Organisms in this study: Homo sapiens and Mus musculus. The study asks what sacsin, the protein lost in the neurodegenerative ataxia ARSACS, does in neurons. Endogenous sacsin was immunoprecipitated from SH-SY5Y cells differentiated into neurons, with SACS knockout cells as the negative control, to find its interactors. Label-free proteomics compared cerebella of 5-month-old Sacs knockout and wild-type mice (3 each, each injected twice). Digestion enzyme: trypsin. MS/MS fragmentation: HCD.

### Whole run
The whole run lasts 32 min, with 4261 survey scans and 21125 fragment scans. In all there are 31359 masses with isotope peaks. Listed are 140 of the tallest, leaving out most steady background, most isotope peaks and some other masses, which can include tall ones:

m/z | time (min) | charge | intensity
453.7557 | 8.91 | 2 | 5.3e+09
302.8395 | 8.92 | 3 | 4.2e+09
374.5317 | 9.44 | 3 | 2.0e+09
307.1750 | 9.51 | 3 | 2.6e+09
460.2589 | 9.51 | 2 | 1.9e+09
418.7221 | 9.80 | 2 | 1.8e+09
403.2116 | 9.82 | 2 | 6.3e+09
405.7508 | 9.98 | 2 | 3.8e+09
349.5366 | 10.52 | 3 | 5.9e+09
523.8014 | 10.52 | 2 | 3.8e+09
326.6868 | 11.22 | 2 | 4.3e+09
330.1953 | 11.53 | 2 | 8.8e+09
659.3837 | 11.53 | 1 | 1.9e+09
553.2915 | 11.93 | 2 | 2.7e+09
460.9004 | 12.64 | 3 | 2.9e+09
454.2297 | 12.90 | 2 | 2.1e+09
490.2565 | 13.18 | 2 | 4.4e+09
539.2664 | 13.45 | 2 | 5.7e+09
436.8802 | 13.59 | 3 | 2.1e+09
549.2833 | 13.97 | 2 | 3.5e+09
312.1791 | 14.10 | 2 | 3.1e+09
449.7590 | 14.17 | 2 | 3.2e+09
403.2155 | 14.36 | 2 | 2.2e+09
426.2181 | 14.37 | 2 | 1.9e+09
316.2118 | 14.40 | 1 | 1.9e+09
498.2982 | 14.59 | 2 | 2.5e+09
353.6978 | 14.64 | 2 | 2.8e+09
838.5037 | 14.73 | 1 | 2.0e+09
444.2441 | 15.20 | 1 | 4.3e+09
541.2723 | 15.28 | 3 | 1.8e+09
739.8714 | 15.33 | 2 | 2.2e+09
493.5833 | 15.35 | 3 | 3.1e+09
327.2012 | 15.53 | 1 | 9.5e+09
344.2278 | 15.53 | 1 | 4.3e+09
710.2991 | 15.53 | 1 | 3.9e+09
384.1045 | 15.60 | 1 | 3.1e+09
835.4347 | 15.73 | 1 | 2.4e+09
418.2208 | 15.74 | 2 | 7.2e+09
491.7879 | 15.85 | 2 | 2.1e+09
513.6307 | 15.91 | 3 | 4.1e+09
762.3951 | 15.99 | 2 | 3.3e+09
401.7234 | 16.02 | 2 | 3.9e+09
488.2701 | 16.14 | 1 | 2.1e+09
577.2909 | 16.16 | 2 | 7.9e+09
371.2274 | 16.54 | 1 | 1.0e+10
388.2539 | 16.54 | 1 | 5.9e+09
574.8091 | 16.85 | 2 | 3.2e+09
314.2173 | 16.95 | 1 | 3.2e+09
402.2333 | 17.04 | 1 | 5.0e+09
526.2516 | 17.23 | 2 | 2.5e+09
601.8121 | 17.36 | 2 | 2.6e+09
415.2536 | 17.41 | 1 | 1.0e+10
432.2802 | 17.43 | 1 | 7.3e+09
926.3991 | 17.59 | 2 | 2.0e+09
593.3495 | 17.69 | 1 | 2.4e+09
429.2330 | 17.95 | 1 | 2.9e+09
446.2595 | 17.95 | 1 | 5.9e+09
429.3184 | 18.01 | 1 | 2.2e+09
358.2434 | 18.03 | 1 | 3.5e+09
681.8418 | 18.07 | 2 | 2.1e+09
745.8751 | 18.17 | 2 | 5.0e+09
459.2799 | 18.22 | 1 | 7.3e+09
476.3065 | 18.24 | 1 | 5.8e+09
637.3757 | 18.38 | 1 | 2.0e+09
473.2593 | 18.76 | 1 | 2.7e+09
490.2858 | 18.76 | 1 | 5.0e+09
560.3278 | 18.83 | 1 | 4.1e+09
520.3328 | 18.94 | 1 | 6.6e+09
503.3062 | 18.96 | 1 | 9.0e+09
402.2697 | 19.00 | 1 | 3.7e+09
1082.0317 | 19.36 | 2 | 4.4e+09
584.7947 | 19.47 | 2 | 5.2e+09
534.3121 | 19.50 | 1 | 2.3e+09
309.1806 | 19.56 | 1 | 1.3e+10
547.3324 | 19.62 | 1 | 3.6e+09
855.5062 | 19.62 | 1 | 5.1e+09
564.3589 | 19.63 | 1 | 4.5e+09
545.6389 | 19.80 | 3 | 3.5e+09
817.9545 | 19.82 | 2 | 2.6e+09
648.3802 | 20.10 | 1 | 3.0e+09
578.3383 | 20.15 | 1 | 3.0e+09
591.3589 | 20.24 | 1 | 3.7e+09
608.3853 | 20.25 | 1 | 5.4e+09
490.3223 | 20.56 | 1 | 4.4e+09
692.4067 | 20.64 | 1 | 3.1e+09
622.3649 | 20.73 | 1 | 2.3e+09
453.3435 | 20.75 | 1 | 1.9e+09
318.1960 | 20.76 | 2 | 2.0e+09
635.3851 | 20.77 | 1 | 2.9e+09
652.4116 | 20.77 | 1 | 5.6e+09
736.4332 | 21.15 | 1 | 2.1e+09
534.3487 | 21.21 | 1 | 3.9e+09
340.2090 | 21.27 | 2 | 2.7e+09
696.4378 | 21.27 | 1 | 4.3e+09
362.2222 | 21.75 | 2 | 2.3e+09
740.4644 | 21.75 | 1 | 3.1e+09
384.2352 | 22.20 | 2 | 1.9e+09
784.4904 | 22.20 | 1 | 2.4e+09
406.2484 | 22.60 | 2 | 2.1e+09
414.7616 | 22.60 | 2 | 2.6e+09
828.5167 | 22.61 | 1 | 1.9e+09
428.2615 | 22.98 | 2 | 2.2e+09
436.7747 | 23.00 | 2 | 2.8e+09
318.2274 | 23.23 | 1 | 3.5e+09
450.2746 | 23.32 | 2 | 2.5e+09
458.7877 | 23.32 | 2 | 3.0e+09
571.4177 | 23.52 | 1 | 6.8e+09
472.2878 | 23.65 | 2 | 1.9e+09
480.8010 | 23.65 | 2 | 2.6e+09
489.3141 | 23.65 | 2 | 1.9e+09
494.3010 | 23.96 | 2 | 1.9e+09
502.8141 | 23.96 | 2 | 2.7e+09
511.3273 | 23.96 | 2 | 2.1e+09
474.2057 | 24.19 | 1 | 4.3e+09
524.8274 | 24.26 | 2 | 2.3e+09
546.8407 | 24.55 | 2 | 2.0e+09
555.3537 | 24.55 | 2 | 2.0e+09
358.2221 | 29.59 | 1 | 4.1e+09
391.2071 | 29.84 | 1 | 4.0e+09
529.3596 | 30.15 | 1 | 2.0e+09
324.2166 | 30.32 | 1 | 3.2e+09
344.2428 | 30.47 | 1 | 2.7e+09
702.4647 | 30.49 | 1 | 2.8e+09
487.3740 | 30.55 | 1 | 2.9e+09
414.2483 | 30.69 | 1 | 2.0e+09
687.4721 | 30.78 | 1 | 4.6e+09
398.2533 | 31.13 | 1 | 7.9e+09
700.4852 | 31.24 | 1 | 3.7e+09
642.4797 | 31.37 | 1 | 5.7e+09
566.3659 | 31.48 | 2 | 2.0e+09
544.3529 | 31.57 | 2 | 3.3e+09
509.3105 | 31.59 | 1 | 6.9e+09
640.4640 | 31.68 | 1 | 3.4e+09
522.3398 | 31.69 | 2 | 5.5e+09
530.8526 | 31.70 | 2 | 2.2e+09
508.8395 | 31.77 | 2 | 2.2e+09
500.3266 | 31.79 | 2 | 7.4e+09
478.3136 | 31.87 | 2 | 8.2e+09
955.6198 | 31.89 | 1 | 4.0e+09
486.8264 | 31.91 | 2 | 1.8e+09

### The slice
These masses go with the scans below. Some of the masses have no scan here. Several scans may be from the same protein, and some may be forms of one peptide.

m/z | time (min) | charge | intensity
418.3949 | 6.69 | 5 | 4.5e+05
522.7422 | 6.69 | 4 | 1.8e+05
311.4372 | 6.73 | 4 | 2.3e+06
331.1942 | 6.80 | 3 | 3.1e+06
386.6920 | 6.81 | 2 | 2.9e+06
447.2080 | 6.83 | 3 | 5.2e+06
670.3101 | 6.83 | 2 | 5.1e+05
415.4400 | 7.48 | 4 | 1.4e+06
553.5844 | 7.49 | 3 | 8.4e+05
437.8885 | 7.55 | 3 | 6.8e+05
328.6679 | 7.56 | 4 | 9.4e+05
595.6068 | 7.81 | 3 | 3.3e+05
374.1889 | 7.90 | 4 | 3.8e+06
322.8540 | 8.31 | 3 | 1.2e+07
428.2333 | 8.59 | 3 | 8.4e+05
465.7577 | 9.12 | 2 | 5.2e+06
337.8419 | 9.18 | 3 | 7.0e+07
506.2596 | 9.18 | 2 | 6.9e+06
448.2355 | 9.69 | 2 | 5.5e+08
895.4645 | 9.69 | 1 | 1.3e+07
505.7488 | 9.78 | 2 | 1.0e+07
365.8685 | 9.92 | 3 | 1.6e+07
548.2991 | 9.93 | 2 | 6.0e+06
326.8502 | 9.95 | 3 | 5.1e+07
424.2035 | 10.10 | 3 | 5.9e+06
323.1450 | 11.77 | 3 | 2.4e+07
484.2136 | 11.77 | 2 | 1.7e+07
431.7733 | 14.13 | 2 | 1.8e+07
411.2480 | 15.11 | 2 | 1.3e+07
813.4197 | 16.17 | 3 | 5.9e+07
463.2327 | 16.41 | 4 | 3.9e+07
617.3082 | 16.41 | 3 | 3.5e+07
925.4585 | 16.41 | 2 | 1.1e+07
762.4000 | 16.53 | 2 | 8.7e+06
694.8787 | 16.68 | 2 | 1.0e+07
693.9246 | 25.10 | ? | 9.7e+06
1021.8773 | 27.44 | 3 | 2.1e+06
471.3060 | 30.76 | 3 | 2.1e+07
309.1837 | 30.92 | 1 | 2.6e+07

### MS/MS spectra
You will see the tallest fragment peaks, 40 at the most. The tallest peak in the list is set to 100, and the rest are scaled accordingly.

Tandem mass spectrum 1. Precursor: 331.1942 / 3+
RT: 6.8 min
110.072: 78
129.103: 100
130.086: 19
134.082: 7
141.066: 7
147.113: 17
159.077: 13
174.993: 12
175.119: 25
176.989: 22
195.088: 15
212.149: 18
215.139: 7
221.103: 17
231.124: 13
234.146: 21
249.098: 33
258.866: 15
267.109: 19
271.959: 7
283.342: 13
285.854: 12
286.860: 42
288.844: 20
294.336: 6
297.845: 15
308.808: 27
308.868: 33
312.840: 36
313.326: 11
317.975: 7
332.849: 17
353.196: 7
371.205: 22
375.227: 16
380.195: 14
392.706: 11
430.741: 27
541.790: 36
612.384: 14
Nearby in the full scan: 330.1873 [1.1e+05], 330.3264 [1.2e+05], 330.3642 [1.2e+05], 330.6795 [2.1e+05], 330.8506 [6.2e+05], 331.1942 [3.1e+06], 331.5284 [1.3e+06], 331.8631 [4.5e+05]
ID: IEHIKHSK - 99%
Peak identities: 147.113 = y1, 234.146 = y2, 371.205 = y3, 612.384 = y5, 375.227 = y6^2, 380.195 = b3, 129.103 = y1-18, 130.086 = y1-17, 353.196 = y3-18, 430.741 = y7-18^2, 215.139 = a2, 110.072 = immonium H

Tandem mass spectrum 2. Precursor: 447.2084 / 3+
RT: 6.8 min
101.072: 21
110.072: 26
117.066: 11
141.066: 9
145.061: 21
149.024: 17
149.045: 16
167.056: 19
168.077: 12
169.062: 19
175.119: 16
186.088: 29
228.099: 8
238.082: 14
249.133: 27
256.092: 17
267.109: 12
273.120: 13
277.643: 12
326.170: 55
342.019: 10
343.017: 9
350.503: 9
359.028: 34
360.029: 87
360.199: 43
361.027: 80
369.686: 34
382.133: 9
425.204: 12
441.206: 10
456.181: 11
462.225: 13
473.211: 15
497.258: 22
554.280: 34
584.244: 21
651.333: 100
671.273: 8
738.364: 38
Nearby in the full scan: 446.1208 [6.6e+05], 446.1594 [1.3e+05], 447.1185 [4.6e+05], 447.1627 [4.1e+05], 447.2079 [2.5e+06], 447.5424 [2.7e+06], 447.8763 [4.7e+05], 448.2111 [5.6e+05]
ID: QGSGSGQSPGHGQR - 99%
Peak identities: 175.119 = y1, 360.199 = y3, 497.258 = y4, 249.133 = y4^2, 554.280 = y5, 277.643 = y5^2, 651.333 = y6, 326.170 = y6^2, 738.364 = y7, 369.686 = y7^2, 462.225 = y9^2, 186.088 = b2, 273.120 = b3, 425.204 = y8-17^2, 168.077 = b2-18, 169.062 = b2-17, 256.092 = b3-17, 456.181 = b6-18, 584.244 = b7-18, 671.273 = b8-18, 101.072 = a1, 441.206 = parent-18^3, 117.066 = GS-28 internal, 145.061 = GS internal, 110.072 = immonium H

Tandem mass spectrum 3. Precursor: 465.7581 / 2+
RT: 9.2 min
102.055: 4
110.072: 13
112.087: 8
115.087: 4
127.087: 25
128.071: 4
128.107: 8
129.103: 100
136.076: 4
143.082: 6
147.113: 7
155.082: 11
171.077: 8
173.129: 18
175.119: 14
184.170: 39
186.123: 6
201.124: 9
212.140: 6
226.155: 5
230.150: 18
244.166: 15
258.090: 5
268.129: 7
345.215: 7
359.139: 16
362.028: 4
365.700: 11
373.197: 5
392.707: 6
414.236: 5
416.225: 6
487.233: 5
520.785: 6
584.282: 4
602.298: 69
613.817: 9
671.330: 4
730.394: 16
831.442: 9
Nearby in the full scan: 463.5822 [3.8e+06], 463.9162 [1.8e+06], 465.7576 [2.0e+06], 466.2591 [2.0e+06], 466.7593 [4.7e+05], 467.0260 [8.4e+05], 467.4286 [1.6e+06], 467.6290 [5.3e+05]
ID: VTKPC(cam)TPK - 99%
Peak identities: 147.113 = y1, 244.166 = y2, 345.215 = y3, 602.298 = y5, 730.394 = y6, 365.700 = y6^2, 831.442 = y7, 416.225 = y7^2, 201.124 = b2, 392.707 = b7^2, 129.103 = y1-18, 226.155 = y2-18, 487.233 = y4-18, 584.282 = y5-18, 173.129 = a2, 359.139 = PC(cam)T internal

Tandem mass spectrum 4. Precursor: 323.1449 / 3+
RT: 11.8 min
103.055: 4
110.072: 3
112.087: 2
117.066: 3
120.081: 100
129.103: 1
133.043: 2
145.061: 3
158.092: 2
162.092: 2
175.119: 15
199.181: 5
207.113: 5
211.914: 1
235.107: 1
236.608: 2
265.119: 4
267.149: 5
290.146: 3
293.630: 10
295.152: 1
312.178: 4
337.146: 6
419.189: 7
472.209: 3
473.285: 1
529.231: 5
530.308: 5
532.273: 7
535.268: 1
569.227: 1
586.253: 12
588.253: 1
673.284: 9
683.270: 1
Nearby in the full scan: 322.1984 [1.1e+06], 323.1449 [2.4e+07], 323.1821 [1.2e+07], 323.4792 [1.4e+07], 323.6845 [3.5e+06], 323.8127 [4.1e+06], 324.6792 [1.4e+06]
ID: FFSGGC(cam)HR - 99%
Peak identities: 175.119 = y1, 312.178 = y2, 472.209 = y3, 236.608 = y3^2, 529.231 = y4, 265.119 = y4^2, 586.253 = y5, 293.630 = y5^2, 673.284 = y6, 337.146 = y6^2, 158.092 = y1-17, 295.152 = y2-17, 569.227 = y5-17, 267.149 = a2, 117.066 = SG-28 internal, 145.061 = SG internal, 207.113 = FS-28 internal, 235.107 = FS internal, 110.072 = immonium H, 112.087 = immonium R-17, 120.081 = immonium F, 133.043 = immonium C(cam)

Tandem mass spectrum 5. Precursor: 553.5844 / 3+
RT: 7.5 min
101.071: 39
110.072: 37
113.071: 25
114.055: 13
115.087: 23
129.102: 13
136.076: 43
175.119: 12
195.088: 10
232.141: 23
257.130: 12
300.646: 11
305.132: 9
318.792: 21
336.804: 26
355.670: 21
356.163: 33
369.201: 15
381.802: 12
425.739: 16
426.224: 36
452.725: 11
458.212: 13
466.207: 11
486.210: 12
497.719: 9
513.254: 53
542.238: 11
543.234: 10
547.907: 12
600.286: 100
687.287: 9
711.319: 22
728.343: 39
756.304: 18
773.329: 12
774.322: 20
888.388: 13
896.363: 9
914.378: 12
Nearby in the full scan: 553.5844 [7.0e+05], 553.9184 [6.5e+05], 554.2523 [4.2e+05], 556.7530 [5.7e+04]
ID: YGQHGSGSR(cit)QSSGHGR - 90%
Peak identities: 175.119 = y1, 232.141 = y2, 369.201 = y3, 426.224 = y4, 513.254 = y5, 257.130 = y5^2, 600.286 = y6, 300.646 = y6^2, 728.343 = y7, 486.210 = b4, 543.234 = b5, 687.287 = b7, 774.322 = b8, 466.207 = b9^2, 711.319 = y7-17, 355.670 = y7-18^2, 356.163 = y7-17^2, 756.304 = b8-18, 914.378 = b9-17, 547.907 = parent-17^3, 195.088 = HG internal, 101.071 = immonium Q, 110.072 = immonium H, 136.076 = immonium Y

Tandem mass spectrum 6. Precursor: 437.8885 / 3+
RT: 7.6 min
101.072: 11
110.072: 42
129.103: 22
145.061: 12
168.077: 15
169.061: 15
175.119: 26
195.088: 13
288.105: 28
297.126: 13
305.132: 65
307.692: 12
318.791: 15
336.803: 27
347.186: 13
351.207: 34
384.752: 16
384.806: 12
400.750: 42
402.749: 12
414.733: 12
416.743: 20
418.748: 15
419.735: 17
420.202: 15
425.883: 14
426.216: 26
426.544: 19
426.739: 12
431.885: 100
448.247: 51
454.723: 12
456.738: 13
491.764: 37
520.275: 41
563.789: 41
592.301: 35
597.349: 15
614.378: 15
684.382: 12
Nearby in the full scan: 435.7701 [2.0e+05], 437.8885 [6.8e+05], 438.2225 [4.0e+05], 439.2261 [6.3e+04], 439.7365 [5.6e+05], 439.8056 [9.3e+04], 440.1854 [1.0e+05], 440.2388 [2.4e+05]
ID: QGSGSGHSPSRVR - 99%
Peak identities: 175.119 = y1, 614.378 = y5, 307.692 = y5^2, 351.207 = y6^2, 419.735 = y7^2, 448.247 = y8^2, 491.764 = y9^2, 520.275 = y10^2, 347.186 = y10^3, 563.789 = y11^2, 592.301 = y12^2, 597.349 = y5-17, 684.382 = y6-17, 168.077 = b2-18, 169.061 = b2-17, 297.126 = b7-18^2, 101.072 = a1, 431.885 = parent-18^3, 145.061 = GS internal, 195.088 = GH internal, 110.072 = immonium H

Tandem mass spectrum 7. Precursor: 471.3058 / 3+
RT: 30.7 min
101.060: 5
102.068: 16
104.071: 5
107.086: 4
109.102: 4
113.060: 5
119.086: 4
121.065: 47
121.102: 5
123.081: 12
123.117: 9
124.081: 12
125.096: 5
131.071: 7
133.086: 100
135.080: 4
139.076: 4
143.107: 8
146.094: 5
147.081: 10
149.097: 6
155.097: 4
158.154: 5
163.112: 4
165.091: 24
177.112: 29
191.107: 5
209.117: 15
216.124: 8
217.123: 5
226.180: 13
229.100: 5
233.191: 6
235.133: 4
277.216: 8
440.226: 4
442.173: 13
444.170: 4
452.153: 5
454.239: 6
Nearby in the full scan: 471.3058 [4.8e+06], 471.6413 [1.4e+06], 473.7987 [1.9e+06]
ID: unknown

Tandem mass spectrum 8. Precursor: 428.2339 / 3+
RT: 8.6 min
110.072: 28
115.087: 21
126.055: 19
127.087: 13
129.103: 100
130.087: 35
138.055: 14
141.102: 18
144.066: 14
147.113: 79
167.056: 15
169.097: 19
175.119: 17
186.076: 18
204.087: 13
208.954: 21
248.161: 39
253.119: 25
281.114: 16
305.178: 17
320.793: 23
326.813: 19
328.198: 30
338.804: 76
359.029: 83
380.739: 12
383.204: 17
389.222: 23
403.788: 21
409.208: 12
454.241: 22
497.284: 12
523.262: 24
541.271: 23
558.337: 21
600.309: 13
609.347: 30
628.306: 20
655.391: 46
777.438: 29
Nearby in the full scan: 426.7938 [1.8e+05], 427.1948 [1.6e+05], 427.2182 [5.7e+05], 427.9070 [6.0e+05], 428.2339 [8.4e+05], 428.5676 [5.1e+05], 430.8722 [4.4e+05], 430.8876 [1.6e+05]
ID: RPEASSPARPSK - 99%
Peak identities: 147.113 = y1, 558.337 = y5, 655.391 = y6, 328.198 = y6^2, 383.204 = b3, 454.241 = b4, 541.271 = b5, 628.306 = b6, 129.103 = y1-18, 130.087 = y1-17, 523.262 = b5-18, 600.309 = a6

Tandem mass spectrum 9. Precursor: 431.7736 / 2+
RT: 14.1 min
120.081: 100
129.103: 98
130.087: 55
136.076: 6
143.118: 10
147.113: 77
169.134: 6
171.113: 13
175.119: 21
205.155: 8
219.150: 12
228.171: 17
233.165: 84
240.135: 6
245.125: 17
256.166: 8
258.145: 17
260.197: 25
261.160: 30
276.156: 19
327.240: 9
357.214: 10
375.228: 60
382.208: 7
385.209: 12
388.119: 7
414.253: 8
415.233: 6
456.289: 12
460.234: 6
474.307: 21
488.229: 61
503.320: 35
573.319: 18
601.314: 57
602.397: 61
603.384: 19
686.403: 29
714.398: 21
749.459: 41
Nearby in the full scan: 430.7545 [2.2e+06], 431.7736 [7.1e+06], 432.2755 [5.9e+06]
ID: LFVKVEK - 99%
Peak identities: 147.113 = y1, 276.156 = y2, 375.228 = y3, 503.320 = y4, 749.459 = y6, 261.160 = b2, 129.103 = y1-18, 130.087 = y1-17, 258.145 = y2-18, 357.214 = y3-18, 233.165 = a2, 228.171 = VK internal, 327.240 = VKV internal, 474.307 = FVKV internal, 120.081 = immonium F

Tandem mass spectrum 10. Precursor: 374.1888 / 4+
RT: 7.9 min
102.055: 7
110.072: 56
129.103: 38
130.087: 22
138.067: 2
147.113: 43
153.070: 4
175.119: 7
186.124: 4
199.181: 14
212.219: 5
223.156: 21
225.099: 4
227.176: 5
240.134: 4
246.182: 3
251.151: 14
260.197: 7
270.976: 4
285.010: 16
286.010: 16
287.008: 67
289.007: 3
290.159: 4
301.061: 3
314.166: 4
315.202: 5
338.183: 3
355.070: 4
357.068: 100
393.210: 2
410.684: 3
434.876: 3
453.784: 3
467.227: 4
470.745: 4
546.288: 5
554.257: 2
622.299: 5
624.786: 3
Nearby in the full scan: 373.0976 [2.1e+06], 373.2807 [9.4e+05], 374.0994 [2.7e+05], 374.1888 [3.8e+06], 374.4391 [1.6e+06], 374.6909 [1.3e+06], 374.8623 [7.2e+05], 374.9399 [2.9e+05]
ID: HISESHEKGENVK - 99%
Peak identities: 147.113 = y1, 246.182 = y2, 546.288 = y5, 470.745 = y8^2, 314.166 = y8^3, 622.299 = y11^2, 251.151 = b2, 338.183 = b3, 467.227 = b4, 554.257 = b5, 410.684 = b7^2, 624.786 = b11^2, 129.103 = y1-18, 130.087 = y1-17, 393.210 = y7-18^2, 223.156 = a2, 102.055 = immonium E, 110.072 = immonium H

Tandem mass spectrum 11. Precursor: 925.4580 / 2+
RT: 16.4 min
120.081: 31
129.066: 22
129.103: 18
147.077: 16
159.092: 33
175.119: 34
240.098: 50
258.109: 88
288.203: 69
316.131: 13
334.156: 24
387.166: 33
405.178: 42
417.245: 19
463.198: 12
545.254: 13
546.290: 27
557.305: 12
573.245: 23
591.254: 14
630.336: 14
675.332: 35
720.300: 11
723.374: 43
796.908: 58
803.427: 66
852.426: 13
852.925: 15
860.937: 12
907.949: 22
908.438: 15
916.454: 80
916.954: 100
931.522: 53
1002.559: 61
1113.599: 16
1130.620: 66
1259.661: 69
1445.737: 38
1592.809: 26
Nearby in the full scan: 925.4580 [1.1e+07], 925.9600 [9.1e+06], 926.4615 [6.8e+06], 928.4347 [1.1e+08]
ID: EQFWEQAKKEEELR - 99%
Peak identities: 175.119 = y1, 288.203 = y2, 417.245 = y3, 546.290 = y4, 675.332 = y5, 803.427 = y6, 931.522 = y7, 1002.559 = y8, 1130.620 = y9, 1259.661 = y10, 630.336 = y10^2, 1445.737 = y11, 723.374 = y11^2, 1592.809 = y12, 796.908 = y12^2, 860.937 = y13^2, 258.109 = b2, 405.178 = b3, 591.254 = b4, 720.300 = b5, 1113.599 = y9-17, 557.305 = y9-17^2, 852.426 = y13-17^2, 240.098 = b2-18, 387.166 = b3-18, 573.245 = b4-18, 916.454 = parent-18^2, 916.954 = parent-17^2, 316.131 = WE internal, 334.156 = FW internal, 463.198 = FWE internal, 120.081 = immonium F, 159.092 = immonium W, 852.925 = y13-17^2 iso1

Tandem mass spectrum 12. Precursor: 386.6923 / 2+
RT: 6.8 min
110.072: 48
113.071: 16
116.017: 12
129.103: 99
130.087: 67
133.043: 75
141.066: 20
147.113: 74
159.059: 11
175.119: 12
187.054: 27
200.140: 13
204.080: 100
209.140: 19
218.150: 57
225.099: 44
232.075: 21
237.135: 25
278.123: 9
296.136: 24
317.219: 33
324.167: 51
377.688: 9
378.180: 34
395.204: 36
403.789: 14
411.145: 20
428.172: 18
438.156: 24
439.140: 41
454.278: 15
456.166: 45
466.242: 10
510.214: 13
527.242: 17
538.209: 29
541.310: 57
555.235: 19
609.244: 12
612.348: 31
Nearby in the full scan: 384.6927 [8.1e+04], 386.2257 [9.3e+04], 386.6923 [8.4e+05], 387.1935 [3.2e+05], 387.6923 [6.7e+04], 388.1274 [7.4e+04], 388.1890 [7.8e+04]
ID: C(cam)ASHVAK - 99%
Peak identities: 147.113 = y1, 218.150 = y2, 317.219 = y3, 454.278 = y4, 541.310 = y5, 612.348 = y6, 232.075 = b2, 456.166 = b4, 555.235 = b5, 278.123 = b5^2, 129.103 = y1-18, 130.087 = y1-17, 200.140 = y2-18, 438.156 = b4-18, 133.043 = a1, 204.080 = a2, 428.172 = a4, 527.242 = a5, 377.688 = parent-18^2, 378.180 = parent-17^2, 209.140 = HV-28 internal, 225.099 = SH internal, 237.135 = HV internal, 296.136 = ASH internal, 324.167 = SHV internal, 395.204 = ASHV internal, 110.072 = immonium H

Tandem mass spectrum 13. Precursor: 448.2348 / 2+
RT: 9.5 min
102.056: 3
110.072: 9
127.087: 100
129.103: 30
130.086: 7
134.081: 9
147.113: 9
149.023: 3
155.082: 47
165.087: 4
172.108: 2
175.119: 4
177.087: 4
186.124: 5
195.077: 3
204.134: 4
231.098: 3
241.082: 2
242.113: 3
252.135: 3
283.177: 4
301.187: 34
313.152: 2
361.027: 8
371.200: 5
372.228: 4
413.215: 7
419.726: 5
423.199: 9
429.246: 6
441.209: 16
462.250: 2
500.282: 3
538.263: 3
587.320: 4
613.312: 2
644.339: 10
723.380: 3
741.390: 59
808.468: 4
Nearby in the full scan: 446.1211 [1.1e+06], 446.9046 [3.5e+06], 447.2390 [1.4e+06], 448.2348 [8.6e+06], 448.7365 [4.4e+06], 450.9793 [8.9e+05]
ID: GPPGSAGAPGK - 99%
Peak identities: 147.113 = y1, 204.134 = y2, 301.187 = y3, 372.228 = y4, 429.246 = y5, 500.282 = y6, 587.320 = y7, 644.339 = y8, 741.390 = y9, 371.200 = y9^2, 419.726 = y10^2, 155.082 = b2, 252.135 = b3, 129.103 = y1-18, 130.086 = y1-17, 186.124 = y2-18, 283.177 = y3-18, 723.380 = y9-18, 127.087 = a2, 242.113 = PGS internal, 313.152 = PGSA internal, 441.209 = PGSAGA internal

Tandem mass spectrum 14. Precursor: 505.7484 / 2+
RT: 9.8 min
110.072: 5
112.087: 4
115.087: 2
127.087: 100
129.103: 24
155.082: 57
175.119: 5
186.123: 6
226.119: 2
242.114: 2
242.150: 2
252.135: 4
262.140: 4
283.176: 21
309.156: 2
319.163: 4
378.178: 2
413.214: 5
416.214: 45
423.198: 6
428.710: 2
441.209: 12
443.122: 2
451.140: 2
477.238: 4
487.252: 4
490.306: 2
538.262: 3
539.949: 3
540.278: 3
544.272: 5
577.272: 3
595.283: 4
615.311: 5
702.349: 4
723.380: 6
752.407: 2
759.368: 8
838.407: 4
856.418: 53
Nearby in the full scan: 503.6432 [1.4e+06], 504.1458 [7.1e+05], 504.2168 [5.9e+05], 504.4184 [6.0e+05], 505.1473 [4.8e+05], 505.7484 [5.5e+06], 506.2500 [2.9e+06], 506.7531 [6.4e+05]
Relative to scan 13, the neutral mass is about 115.03 Da heavier. Shared peaks include that scan's b2 and b3. Shifted by that mass: scan 13's y1 to 262.140 (y2 here), y2 to 319.163 (y3 here), y3 to 416.214 (y4 here), y4 to 487.252 (y5 here), y5 to 544.272 (y6 here).
ID: GPPGSAGAPGKD - 99%
Peak identities: 262.140 = y2, 319.163 = y3, 416.214 = y4, 487.252 = y5, 544.272 = y6, 615.311 = y7, 702.349 = y8, 759.368 = y9, 856.418 = y10, 428.710 = y10^2, 477.238 = y11^2, 155.082 = b2, 252.135 = b3, 309.156 = b4, 595.283 = b8, 838.407 = y10-18, 378.178 = b5-18, 577.272 = b8-18, 127.087 = a2, 186.123 = GK internal, 226.119 = GAP internal, 242.114 = PGS internal, 283.176 = PGK internal, 441.209 = PGSAGA internal

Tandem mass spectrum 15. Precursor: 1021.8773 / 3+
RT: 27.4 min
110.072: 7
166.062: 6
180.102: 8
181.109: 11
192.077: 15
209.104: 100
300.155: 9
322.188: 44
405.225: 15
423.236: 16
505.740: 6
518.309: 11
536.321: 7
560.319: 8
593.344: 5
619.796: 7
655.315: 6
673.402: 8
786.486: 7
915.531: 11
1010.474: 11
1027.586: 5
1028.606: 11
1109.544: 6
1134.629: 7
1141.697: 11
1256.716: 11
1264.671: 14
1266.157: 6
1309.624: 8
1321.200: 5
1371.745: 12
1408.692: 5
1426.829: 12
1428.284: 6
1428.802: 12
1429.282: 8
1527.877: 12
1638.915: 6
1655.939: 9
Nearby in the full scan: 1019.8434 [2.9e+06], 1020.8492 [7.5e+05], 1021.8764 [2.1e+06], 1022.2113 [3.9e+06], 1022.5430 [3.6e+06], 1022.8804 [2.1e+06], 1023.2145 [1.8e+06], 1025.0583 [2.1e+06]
ID: AHITLGC(cam)AADVEAVQTGLDLLEILRQEK - 99%
Peak identities: 560.319 = y4, 673.402 = y5, 786.486 = y6, 915.531 = y7, 1028.606 = y8, 1141.697 = y9, 1256.716 = y10, 1426.829 = y12, 1527.877 = y13, 1655.939 = y14, 1027.586 = y18^2, 1264.671 = y23^2, 1321.200 = y24^2, 209.104 = b2, 322.188 = b3, 423.236 = b4, 536.321 = b5, 593.344 = b6, 1010.474 = b10, 505.740 = b10^2, 1109.544 = b11, 619.796 = b12^2, 1309.624 = b13, 655.315 = b13^2, 1408.692 = b14, 1638.915 = y14-17, 405.225 = b4-18, 518.309 = b5-18, 181.109 = a2, 300.155 = VEA internal, 110.072 = immonium H

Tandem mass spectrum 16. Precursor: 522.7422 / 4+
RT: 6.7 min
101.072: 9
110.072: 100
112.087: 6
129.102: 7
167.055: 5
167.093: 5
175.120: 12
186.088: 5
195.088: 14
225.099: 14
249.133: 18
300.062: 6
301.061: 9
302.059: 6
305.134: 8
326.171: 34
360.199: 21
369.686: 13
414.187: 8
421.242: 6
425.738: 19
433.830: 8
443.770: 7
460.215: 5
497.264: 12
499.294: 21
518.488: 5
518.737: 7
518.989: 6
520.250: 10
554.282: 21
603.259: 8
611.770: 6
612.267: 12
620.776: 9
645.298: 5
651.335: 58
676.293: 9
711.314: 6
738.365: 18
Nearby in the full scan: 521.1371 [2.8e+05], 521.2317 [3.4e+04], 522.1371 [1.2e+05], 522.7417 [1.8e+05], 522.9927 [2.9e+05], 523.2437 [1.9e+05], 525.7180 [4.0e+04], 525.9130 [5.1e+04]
ID: HSSGRGQHSSGSGQSPGHGQR - 90%
Peak identities: 175.120 = y1, 360.199 = y3, 497.264 = y4, 249.133 = y4^2, 554.282 = y5, 651.335 = y6, 326.171 = y6^2, 738.365 = y7, 369.686 = y7^2, 460.215 = y14^3, 225.099 = b2, 611.770 = b13^2, 603.259 = b13-17^2, 518.488 = parent-17^4, 167.093 = GH-28 internal, 186.088 = GQ internal, 195.088 = GH internal, 101.072 = immonium Q, 110.072 = immonium H, 112.087 = immonium R-17, 518.737 = parent-17^4 iso1, 518.989 = parent-17^4 iso2

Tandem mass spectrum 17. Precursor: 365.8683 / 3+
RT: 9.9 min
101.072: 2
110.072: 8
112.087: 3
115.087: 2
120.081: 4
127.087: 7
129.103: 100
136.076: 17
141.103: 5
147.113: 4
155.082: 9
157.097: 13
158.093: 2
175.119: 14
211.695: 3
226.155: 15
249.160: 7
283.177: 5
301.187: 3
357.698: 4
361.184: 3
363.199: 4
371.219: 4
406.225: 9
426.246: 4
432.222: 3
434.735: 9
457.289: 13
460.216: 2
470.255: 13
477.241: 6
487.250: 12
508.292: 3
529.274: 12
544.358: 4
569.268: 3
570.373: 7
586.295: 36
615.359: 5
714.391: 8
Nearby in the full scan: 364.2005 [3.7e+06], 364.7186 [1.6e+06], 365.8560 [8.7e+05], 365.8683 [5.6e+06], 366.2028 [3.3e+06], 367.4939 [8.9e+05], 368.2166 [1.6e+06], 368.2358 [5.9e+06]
ID: GVAGPKGPAGER - 99%
Peak identities: 175.119 = y1, 361.184 = y3, 432.222 = y4, 529.274 = y5, 586.295 = y6, 714.391 = y7, 357.698 = y7^2, 406.225 = y8^2, 434.735 = y9^2, 470.255 = y10^2, 157.097 = b2, 158.093 = y1-17, 569.268 = y6-17, 129.103 = a2, 127.087 = GP-28 internal, 155.082 = GP internal, 226.155 = PK internal, 283.177 = GPK internal, 508.292 = PKGPAG internal, 112.087 = immonium R-17

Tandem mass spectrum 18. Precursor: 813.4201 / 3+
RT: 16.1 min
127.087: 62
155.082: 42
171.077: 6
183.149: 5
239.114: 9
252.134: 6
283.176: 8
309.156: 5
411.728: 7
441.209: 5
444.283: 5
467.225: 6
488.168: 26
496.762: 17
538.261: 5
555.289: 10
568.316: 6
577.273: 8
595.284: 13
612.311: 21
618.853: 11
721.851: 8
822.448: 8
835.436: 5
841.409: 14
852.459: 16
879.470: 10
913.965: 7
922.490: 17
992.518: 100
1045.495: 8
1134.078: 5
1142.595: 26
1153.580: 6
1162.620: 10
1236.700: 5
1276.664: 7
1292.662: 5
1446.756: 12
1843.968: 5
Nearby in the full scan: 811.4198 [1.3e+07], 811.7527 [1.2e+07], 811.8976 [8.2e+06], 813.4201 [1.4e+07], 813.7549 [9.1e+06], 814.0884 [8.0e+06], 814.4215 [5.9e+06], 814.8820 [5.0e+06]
ID: GPPGSAGAPGKDGLNGLP(ox)GPIGPP(ox)GP(ox)R - 30% / GPPGSAGAPGKDGLNGLP(ox)GPIGP(ox)P(ox)GPR - 10%
Peak identities, assuming the first: 555.289 = y5, 612.311 = y6, 822.448 = y8, 411.728 = y8^2, 879.470 = y9, 992.518 = y10, 496.762 = y10^2, 1162.620 = y12, 1276.664 = y13, 1843.968 = y19, 922.490 = y19^2, 1142.595 = y25^2, 155.082 = b2, 252.134 = b3, 309.156 = b4, 467.225 = b6, 595.284 = b8, 441.209 = y4-17, 538.261 = y5-17, 1134.078 = y25-17^2, 577.273 = b8-18, 127.087 = a2, 171.077 = P(ox)G internal, 283.176 = PGK internal

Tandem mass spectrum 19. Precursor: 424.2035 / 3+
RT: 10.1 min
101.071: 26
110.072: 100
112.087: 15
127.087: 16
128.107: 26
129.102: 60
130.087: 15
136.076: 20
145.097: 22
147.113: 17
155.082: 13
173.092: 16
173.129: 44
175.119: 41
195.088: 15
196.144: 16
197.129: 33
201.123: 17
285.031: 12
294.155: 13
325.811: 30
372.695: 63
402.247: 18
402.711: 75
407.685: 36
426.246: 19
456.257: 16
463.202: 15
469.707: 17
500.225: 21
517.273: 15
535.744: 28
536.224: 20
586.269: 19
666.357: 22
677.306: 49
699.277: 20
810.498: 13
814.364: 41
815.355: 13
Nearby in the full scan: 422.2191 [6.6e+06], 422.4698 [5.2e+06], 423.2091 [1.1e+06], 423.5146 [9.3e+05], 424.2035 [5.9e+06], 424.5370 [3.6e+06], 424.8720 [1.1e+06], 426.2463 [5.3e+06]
ID: VTAGQHC(cam)DNLR - 99%
Peak identities: 175.119 = y1, 402.247 = y3, 517.273 = y4, 677.306 = y5, 814.364 = y6, 407.685 = y6^2, 500.225 = y8^2, 535.744 = y9^2, 586.269 = y10^2, 201.123 = b2, 463.202 = y7-17^2, 173.129 = a2, 145.097 = TA-28 internal, 155.082 = TA-18 internal, 173.092 = TA internal, 101.071 = immonium Q, 110.072 = immonium H, 112.087 = immonium R-17

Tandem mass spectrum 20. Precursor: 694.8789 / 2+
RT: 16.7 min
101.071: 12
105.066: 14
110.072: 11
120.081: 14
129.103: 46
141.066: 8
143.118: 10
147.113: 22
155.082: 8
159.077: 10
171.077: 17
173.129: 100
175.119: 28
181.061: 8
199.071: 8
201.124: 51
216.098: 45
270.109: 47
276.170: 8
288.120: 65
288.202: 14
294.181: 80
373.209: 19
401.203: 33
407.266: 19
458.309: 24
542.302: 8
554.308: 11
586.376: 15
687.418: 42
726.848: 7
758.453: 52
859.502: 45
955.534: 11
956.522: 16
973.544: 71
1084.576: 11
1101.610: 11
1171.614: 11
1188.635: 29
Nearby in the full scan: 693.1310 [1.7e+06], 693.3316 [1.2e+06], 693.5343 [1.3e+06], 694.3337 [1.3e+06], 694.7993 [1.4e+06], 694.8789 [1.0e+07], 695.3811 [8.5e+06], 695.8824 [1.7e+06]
ID: SLSQNTATQGLLR - 99%
Peak identities: 175.119 = y1, 288.202 = y2, 458.309 = y4, 687.418 = y6, 758.453 = y7, 859.502 = y8, 973.544 = y9, 1101.610 = y10, 1188.635 = y11, 201.124 = b2, 955.534 = y9-18, 956.522 = y9-17, 1084.576 = y10-17, 542.302 = y10-18^2, 1171.614 = y11-17, 173.129 = a2, 216.098 = SQ internal, 101.071 = immonium Q

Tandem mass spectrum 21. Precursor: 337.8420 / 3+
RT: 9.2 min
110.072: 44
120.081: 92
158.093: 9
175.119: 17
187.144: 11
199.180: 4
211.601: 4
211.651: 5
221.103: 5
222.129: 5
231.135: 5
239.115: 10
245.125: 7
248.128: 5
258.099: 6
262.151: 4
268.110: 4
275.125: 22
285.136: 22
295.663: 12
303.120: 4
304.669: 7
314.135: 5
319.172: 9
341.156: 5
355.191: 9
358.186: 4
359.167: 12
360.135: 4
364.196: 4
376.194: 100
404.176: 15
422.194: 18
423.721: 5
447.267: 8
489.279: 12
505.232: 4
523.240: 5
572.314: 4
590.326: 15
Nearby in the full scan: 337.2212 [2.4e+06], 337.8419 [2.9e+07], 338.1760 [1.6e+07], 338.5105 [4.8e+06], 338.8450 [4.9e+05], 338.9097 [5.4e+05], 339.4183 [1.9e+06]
ID: FHHTIGGSR - 99%
Peak identities: 175.119 = y1, 262.151 = y2, 319.172 = y3, 376.194 = y4, 489.279 = y5, 590.326 = y6, 295.663 = y6^2, 364.196 = y7^2, 285.136 = b2, 422.194 = b3, 211.601 = b3^2, 523.240 = b4, 158.093 = y1-17, 245.125 = y2-17, 358.186 = y4-18, 359.167 = y4-17, 572.314 = y6-18, 355.191 = y7-18^2, 423.721 = y8-18^2, 505.232 = b4-18, 221.103 = HT-18 internal, 239.115 = HT internal, 275.125 = HH internal, 110.072 = immonium H, 120.081 = immonium F

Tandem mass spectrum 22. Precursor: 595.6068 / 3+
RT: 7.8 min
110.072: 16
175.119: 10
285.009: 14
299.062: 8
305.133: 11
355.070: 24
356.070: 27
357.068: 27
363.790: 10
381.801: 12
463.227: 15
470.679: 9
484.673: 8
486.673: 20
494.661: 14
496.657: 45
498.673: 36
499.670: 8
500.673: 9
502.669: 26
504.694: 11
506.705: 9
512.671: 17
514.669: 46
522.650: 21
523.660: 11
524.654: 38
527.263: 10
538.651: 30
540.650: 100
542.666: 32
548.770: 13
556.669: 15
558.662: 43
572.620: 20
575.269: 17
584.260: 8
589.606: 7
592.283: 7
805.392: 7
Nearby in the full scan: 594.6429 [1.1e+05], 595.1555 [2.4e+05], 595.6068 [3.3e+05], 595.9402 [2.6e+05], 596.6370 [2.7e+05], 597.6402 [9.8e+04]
Against scan 2, the neutral mass is about 445.20 Da heavier. The peaks in common include scan 2's y1. Moved by the same mass, divided by the ion's charge: scan 2's y3 to 805.392 (y8 here), y6^2 to 548.770 (y11^2 here), y7^2 to 592.283 (y12^2 here).
ID: QGSGSGQSPGHGQ(deam)RGSGSR - 60% / QGSGSGQSPGHGQR(cit)GSGSR - 20%
Peak identities, assuming the first: 175.119 = y1, 463.227 = y5, 805.392 = y8, 548.770 = y11^2, 592.283 = y12^2, 589.606 = parent-18^3, 110.072 = immonium H

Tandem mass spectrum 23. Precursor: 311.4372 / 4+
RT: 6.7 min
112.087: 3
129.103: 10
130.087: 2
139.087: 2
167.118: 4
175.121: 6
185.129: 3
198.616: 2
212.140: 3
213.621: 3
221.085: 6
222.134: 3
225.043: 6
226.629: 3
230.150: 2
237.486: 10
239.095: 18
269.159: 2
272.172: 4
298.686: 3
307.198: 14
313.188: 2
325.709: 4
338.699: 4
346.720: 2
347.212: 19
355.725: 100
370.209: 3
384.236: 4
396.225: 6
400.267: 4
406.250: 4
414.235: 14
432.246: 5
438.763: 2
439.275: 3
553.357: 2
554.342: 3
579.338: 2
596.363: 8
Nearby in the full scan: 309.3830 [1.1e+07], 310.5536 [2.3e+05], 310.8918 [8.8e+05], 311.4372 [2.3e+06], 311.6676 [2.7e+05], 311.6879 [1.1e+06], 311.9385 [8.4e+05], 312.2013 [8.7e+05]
ID: KTTTTPGRKPR - 99%
Peak identities: 175.121 = y1, 272.172 = y2, 400.267 = y3, 307.198 = y5^2, 355.725 = y6^2, 237.486 = y6^3, 406.250 = y7^2, 230.150 = b2, 432.246 = b4, 596.363 = y5-17, 298.686 = y5-17^2, 347.212 = y6-17^2, 212.140 = b2-18, 313.188 = b3-18, 414.235 = b4-18, 439.275 = PGRK internal, 112.087 = immonium R-17

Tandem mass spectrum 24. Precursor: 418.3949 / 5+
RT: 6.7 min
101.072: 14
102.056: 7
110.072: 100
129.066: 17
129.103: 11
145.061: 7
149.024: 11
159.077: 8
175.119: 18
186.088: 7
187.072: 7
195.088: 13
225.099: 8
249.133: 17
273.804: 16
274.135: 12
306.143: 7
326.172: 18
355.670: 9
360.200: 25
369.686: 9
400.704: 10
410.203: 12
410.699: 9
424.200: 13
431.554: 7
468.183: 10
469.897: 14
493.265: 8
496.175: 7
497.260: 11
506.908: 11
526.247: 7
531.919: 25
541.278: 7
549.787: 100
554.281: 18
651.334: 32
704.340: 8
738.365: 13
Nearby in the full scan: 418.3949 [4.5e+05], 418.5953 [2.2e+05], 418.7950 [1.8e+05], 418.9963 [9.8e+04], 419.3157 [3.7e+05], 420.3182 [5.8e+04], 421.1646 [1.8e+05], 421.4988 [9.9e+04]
Same neutral mass as scan 16, at another charge and at about the same time. Recurring here: that scan's y3, y4, y4^2, y5, y6, y6^2, y7 and y7^2.
ID: HSSGRGQHSSGSGQSPGHGQR - 90%
Peak identities: 175.119 = y1, 360.200 = y3, 497.260 = y4, 249.133 = y4^2, 554.281 = y5, 651.334 = y6, 326.172 = y6^2, 738.365 = y7, 369.686 = y7^2, 225.099 = b2, 355.670 = b7^2, 424.200 = b8^2, 145.061 = SG internal, 186.088 = GQ internal, 195.088 = GH internal, 101.072 = immonium Q, 110.072 = immonium H

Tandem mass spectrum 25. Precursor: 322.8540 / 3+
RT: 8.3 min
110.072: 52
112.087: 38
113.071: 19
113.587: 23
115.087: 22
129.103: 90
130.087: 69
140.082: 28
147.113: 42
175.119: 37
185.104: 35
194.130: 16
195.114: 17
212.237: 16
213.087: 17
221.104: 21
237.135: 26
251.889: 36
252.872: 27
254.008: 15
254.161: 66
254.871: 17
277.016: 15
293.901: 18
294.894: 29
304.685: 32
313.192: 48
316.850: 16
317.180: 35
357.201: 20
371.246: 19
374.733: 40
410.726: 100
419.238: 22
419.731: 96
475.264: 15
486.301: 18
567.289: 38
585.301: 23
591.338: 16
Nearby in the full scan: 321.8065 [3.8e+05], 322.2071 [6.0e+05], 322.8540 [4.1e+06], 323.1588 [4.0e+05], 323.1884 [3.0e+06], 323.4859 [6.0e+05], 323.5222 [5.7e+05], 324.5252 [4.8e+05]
ID: PRPTRPDK - 55%
Peak identities: 147.113 = y1, 357.201 = y6^2, 254.161 = b2, 304.685 = b5^2, 410.726 = b7^2, 129.103 = y1-18, 130.087 = y1-17, 237.135 = b2-17, 591.338 = b5-17, 316.850 = parent-18^3, 317.180 = parent-17^3, 567.289 = PTRPD internal, 112.087 = immonium R-17

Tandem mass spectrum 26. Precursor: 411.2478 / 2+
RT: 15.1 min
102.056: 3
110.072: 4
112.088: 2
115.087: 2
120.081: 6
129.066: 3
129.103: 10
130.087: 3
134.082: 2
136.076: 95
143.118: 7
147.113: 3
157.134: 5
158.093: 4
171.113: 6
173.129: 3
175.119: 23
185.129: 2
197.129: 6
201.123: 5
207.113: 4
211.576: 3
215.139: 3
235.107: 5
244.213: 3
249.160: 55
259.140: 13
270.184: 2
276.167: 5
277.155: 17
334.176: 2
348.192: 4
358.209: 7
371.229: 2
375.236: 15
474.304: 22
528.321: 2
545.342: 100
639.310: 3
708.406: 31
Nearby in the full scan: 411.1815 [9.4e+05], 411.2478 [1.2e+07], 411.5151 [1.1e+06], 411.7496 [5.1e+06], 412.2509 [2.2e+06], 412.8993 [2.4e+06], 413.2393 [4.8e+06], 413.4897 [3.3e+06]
ID: LYAVVTR - 99%
Peak identities: 175.119 = y1, 276.167 = y2, 375.236 = y3, 474.304 = y4, 545.342 = y5, 708.406 = y6, 277.155 = b2, 348.192 = b3, 158.093 = y1-17, 358.209 = y3-17, 528.321 = b5-18, 249.160 = a2, 143.118 = AV-28 internal, 171.113 = AV internal, 173.129 = VT-28 internal, 201.123 = VT internal, 207.113 = YA-28 internal, 235.107 = YA internal, 270.184 = AVV internal, 334.176 = YAV internal, 371.229 = AVVT internal, 112.088 = immonium R-17, 136.076 = immonium Y

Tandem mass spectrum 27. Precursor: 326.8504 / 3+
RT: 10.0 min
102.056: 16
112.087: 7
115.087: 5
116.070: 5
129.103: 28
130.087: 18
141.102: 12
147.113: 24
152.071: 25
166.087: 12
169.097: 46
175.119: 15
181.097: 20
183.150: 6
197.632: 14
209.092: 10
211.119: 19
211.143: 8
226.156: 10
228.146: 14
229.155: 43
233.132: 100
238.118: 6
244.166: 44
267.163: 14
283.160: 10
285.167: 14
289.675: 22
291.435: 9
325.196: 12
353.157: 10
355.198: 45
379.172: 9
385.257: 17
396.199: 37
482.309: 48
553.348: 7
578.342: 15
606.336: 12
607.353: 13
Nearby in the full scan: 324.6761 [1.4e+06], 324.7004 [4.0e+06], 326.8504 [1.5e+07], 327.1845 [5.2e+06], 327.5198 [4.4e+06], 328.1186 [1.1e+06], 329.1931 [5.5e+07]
ID: ARGQ(-nh3)PLEPK - 75%
Peak identities: 147.113 = y1, 244.166 = y2, 228.146 = b2, 285.167 = b3, 396.199 = b4, 606.336 = b6, 129.103 = y1-18, 130.087 = y1-17, 226.156 = y2-18, 355.198 = y3-18, 211.119 = b2-17, 379.172 = b4-17, 578.342 = a6, 102.056 = immonium E, 112.087 = immonium R-17

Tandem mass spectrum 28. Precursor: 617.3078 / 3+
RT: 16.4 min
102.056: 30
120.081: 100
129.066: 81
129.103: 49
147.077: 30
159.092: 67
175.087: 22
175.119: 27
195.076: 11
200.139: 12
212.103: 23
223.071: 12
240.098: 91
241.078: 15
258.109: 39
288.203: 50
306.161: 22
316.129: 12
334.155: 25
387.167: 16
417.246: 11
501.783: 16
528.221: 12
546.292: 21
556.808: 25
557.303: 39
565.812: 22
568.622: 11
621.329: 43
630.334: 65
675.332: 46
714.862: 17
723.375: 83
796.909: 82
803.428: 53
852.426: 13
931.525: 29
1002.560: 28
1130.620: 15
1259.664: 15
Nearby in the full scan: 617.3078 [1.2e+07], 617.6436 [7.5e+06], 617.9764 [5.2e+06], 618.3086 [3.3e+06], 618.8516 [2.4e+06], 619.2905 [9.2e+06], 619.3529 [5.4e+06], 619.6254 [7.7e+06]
The same neutral mass as scan 11, at another charge and at about the same time. The peaks in common include that scan's y6, y7, y8, y9, y10, y10^2, y11^2 and y12^2.
ID: EQFWEQAKKEEELR - 99%
Peak identities: 175.119 = y1, 288.203 = y2, 417.246 = y3, 546.292 = y4, 675.332 = y5, 803.428 = y6, 931.525 = y7, 1002.560 = y8, 501.783 = y8^2, 1130.620 = y9, 565.812 = y9^2, 1259.664 = y10, 630.334 = y10^2, 723.375 = y11^2, 796.909 = y12^2, 258.109 = b2, 556.808 = y9-18^2, 557.303 = y9-17^2, 621.329 = y10-18^2, 714.862 = y11-17^2, 852.426 = y13-17^2, 240.098 = b2-18, 387.167 = b3-18, 102.056 = a1, 200.139 = AK internal, 306.161 = FW-28 internal, 316.129 = WE internal, 334.155 = FW internal, 120.081 = immonium F, 159.092 = immonium W

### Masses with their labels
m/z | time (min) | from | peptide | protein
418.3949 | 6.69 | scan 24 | HSSGRGQHSSGSGQSPGHGQR | HRNR, a contaminant
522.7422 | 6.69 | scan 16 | HSSGRGQHSSGSGQSPGHGQR | HRNR, a contaminant
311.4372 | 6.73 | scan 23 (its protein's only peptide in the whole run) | KTTTTPGRKPR | HMGA1 (rests on one peptide)
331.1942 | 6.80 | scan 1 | IEHIKHSK | RPL21
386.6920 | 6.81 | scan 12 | C(cam)ASHVAK | DBN1
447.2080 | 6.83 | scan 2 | QGSGSGQSPGHGQR | HRNR, a contaminant
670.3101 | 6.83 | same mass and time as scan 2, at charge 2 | QGSGSGQSPGHGQR | HRNR, a contaminant
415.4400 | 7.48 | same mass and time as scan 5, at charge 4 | YGQHGSGSR(cit)QSSGHGR | HRNR, a contaminant
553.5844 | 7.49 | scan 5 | YGQHGSGSR(cit)QSSGHGR | HRNR, a contaminant
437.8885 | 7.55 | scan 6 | QGSGSGHSPSRVR | HRNR, a contaminant
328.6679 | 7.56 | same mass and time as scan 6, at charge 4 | QGSGSGHSPSRVR | HRNR, a contaminant
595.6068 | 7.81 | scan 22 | QGSGSGQSPGHGQ(deam)RGSGSR (uncertain) | HRNR, a contaminant, if the peptide is right
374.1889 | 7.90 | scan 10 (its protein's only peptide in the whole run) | HISESHEKGENVK | PCM1 (rests on one peptide)
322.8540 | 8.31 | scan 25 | PRPTRPDK (uncertain) | RPL15, if the peptide is right
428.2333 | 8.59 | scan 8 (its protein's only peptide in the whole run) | RPEASSPARPSK | PTPRN2 (rests on one peptide)
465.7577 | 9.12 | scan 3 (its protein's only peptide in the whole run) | VTKPC(cam)TPK | MDK (rests on one peptide)
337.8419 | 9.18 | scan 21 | FHHTIGGSR | RPL15
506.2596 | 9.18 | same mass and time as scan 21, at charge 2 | FHHTIGGSR | RPL15
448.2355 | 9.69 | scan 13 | GPPGSAGAPGK | COL1A1
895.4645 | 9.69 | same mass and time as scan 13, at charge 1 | GPPGSAGAPGK | COL1A1
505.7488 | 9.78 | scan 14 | GPPGSAGAPGKD | COL1A1
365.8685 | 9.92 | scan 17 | GVAGPKGPAGER | COL1A1
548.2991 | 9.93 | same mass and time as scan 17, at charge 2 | GVAGPKGPAGER | COL1A1
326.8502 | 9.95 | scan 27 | ARGQ(-nh3)PLEPK (uncertain) | -
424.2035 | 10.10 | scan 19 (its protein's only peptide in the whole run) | VTAGQHC(cam)DNLR | KRT84 (or a close relative), a contaminant (rests on one peptide)
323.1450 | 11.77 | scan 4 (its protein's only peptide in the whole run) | FFSGGC(cam)HR | TFPI2 (rests on one peptide)
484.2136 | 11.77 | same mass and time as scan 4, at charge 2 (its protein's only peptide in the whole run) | FFSGGC(cam)HR | TFPI2 (rests on one peptide)
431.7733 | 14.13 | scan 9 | LFVKVEK | CKAP4
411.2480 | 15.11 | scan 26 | LYAVVTR | LYN (or a close relative)
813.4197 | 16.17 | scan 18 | GPPGSAGAPGKDGLNGLP(ox)GPIGPP(ox)GP(ox)R (only a guess) | COL1A1, if the peptide is right
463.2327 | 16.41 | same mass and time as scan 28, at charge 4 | EQFWEQAKKEEELR | DBN1
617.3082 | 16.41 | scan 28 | EQFWEQAKKEEELR | DBN1
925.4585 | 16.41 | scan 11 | EQFWEQAKKEEELR | DBN1
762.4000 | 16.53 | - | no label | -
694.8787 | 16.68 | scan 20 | SLSQNTATQGLLR | GDF10
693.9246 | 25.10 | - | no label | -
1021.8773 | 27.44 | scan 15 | AHITLGC(cam)AADVEAVQTGLDLLEILRQEK | CNP
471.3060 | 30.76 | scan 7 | no label | -
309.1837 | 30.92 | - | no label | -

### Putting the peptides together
- Scans 2, 5, 6, 16 and 24: 4 peptides of Hornerin (HRNR, Q86YZ3), a common contaminant. These scans cover residues 409-429, 768-780, 1118-1131 and 1219-1234 of its 2850 residues. Scan 22 may belong here too.
- Scans 11, 12 and 28: 2 peptides of Drebrin (DBN1, Q16643). These scans cover residues 98-104 and 178-191 of its 649 residues.
- Scans 13, 14 and 17: 3 peptides of Collagen alpha-1(I) chain (COL1A1, P02452). These scans cover residues 500-511 and 1142-1153 of its 1464 residues. Scan 18 may belong here too.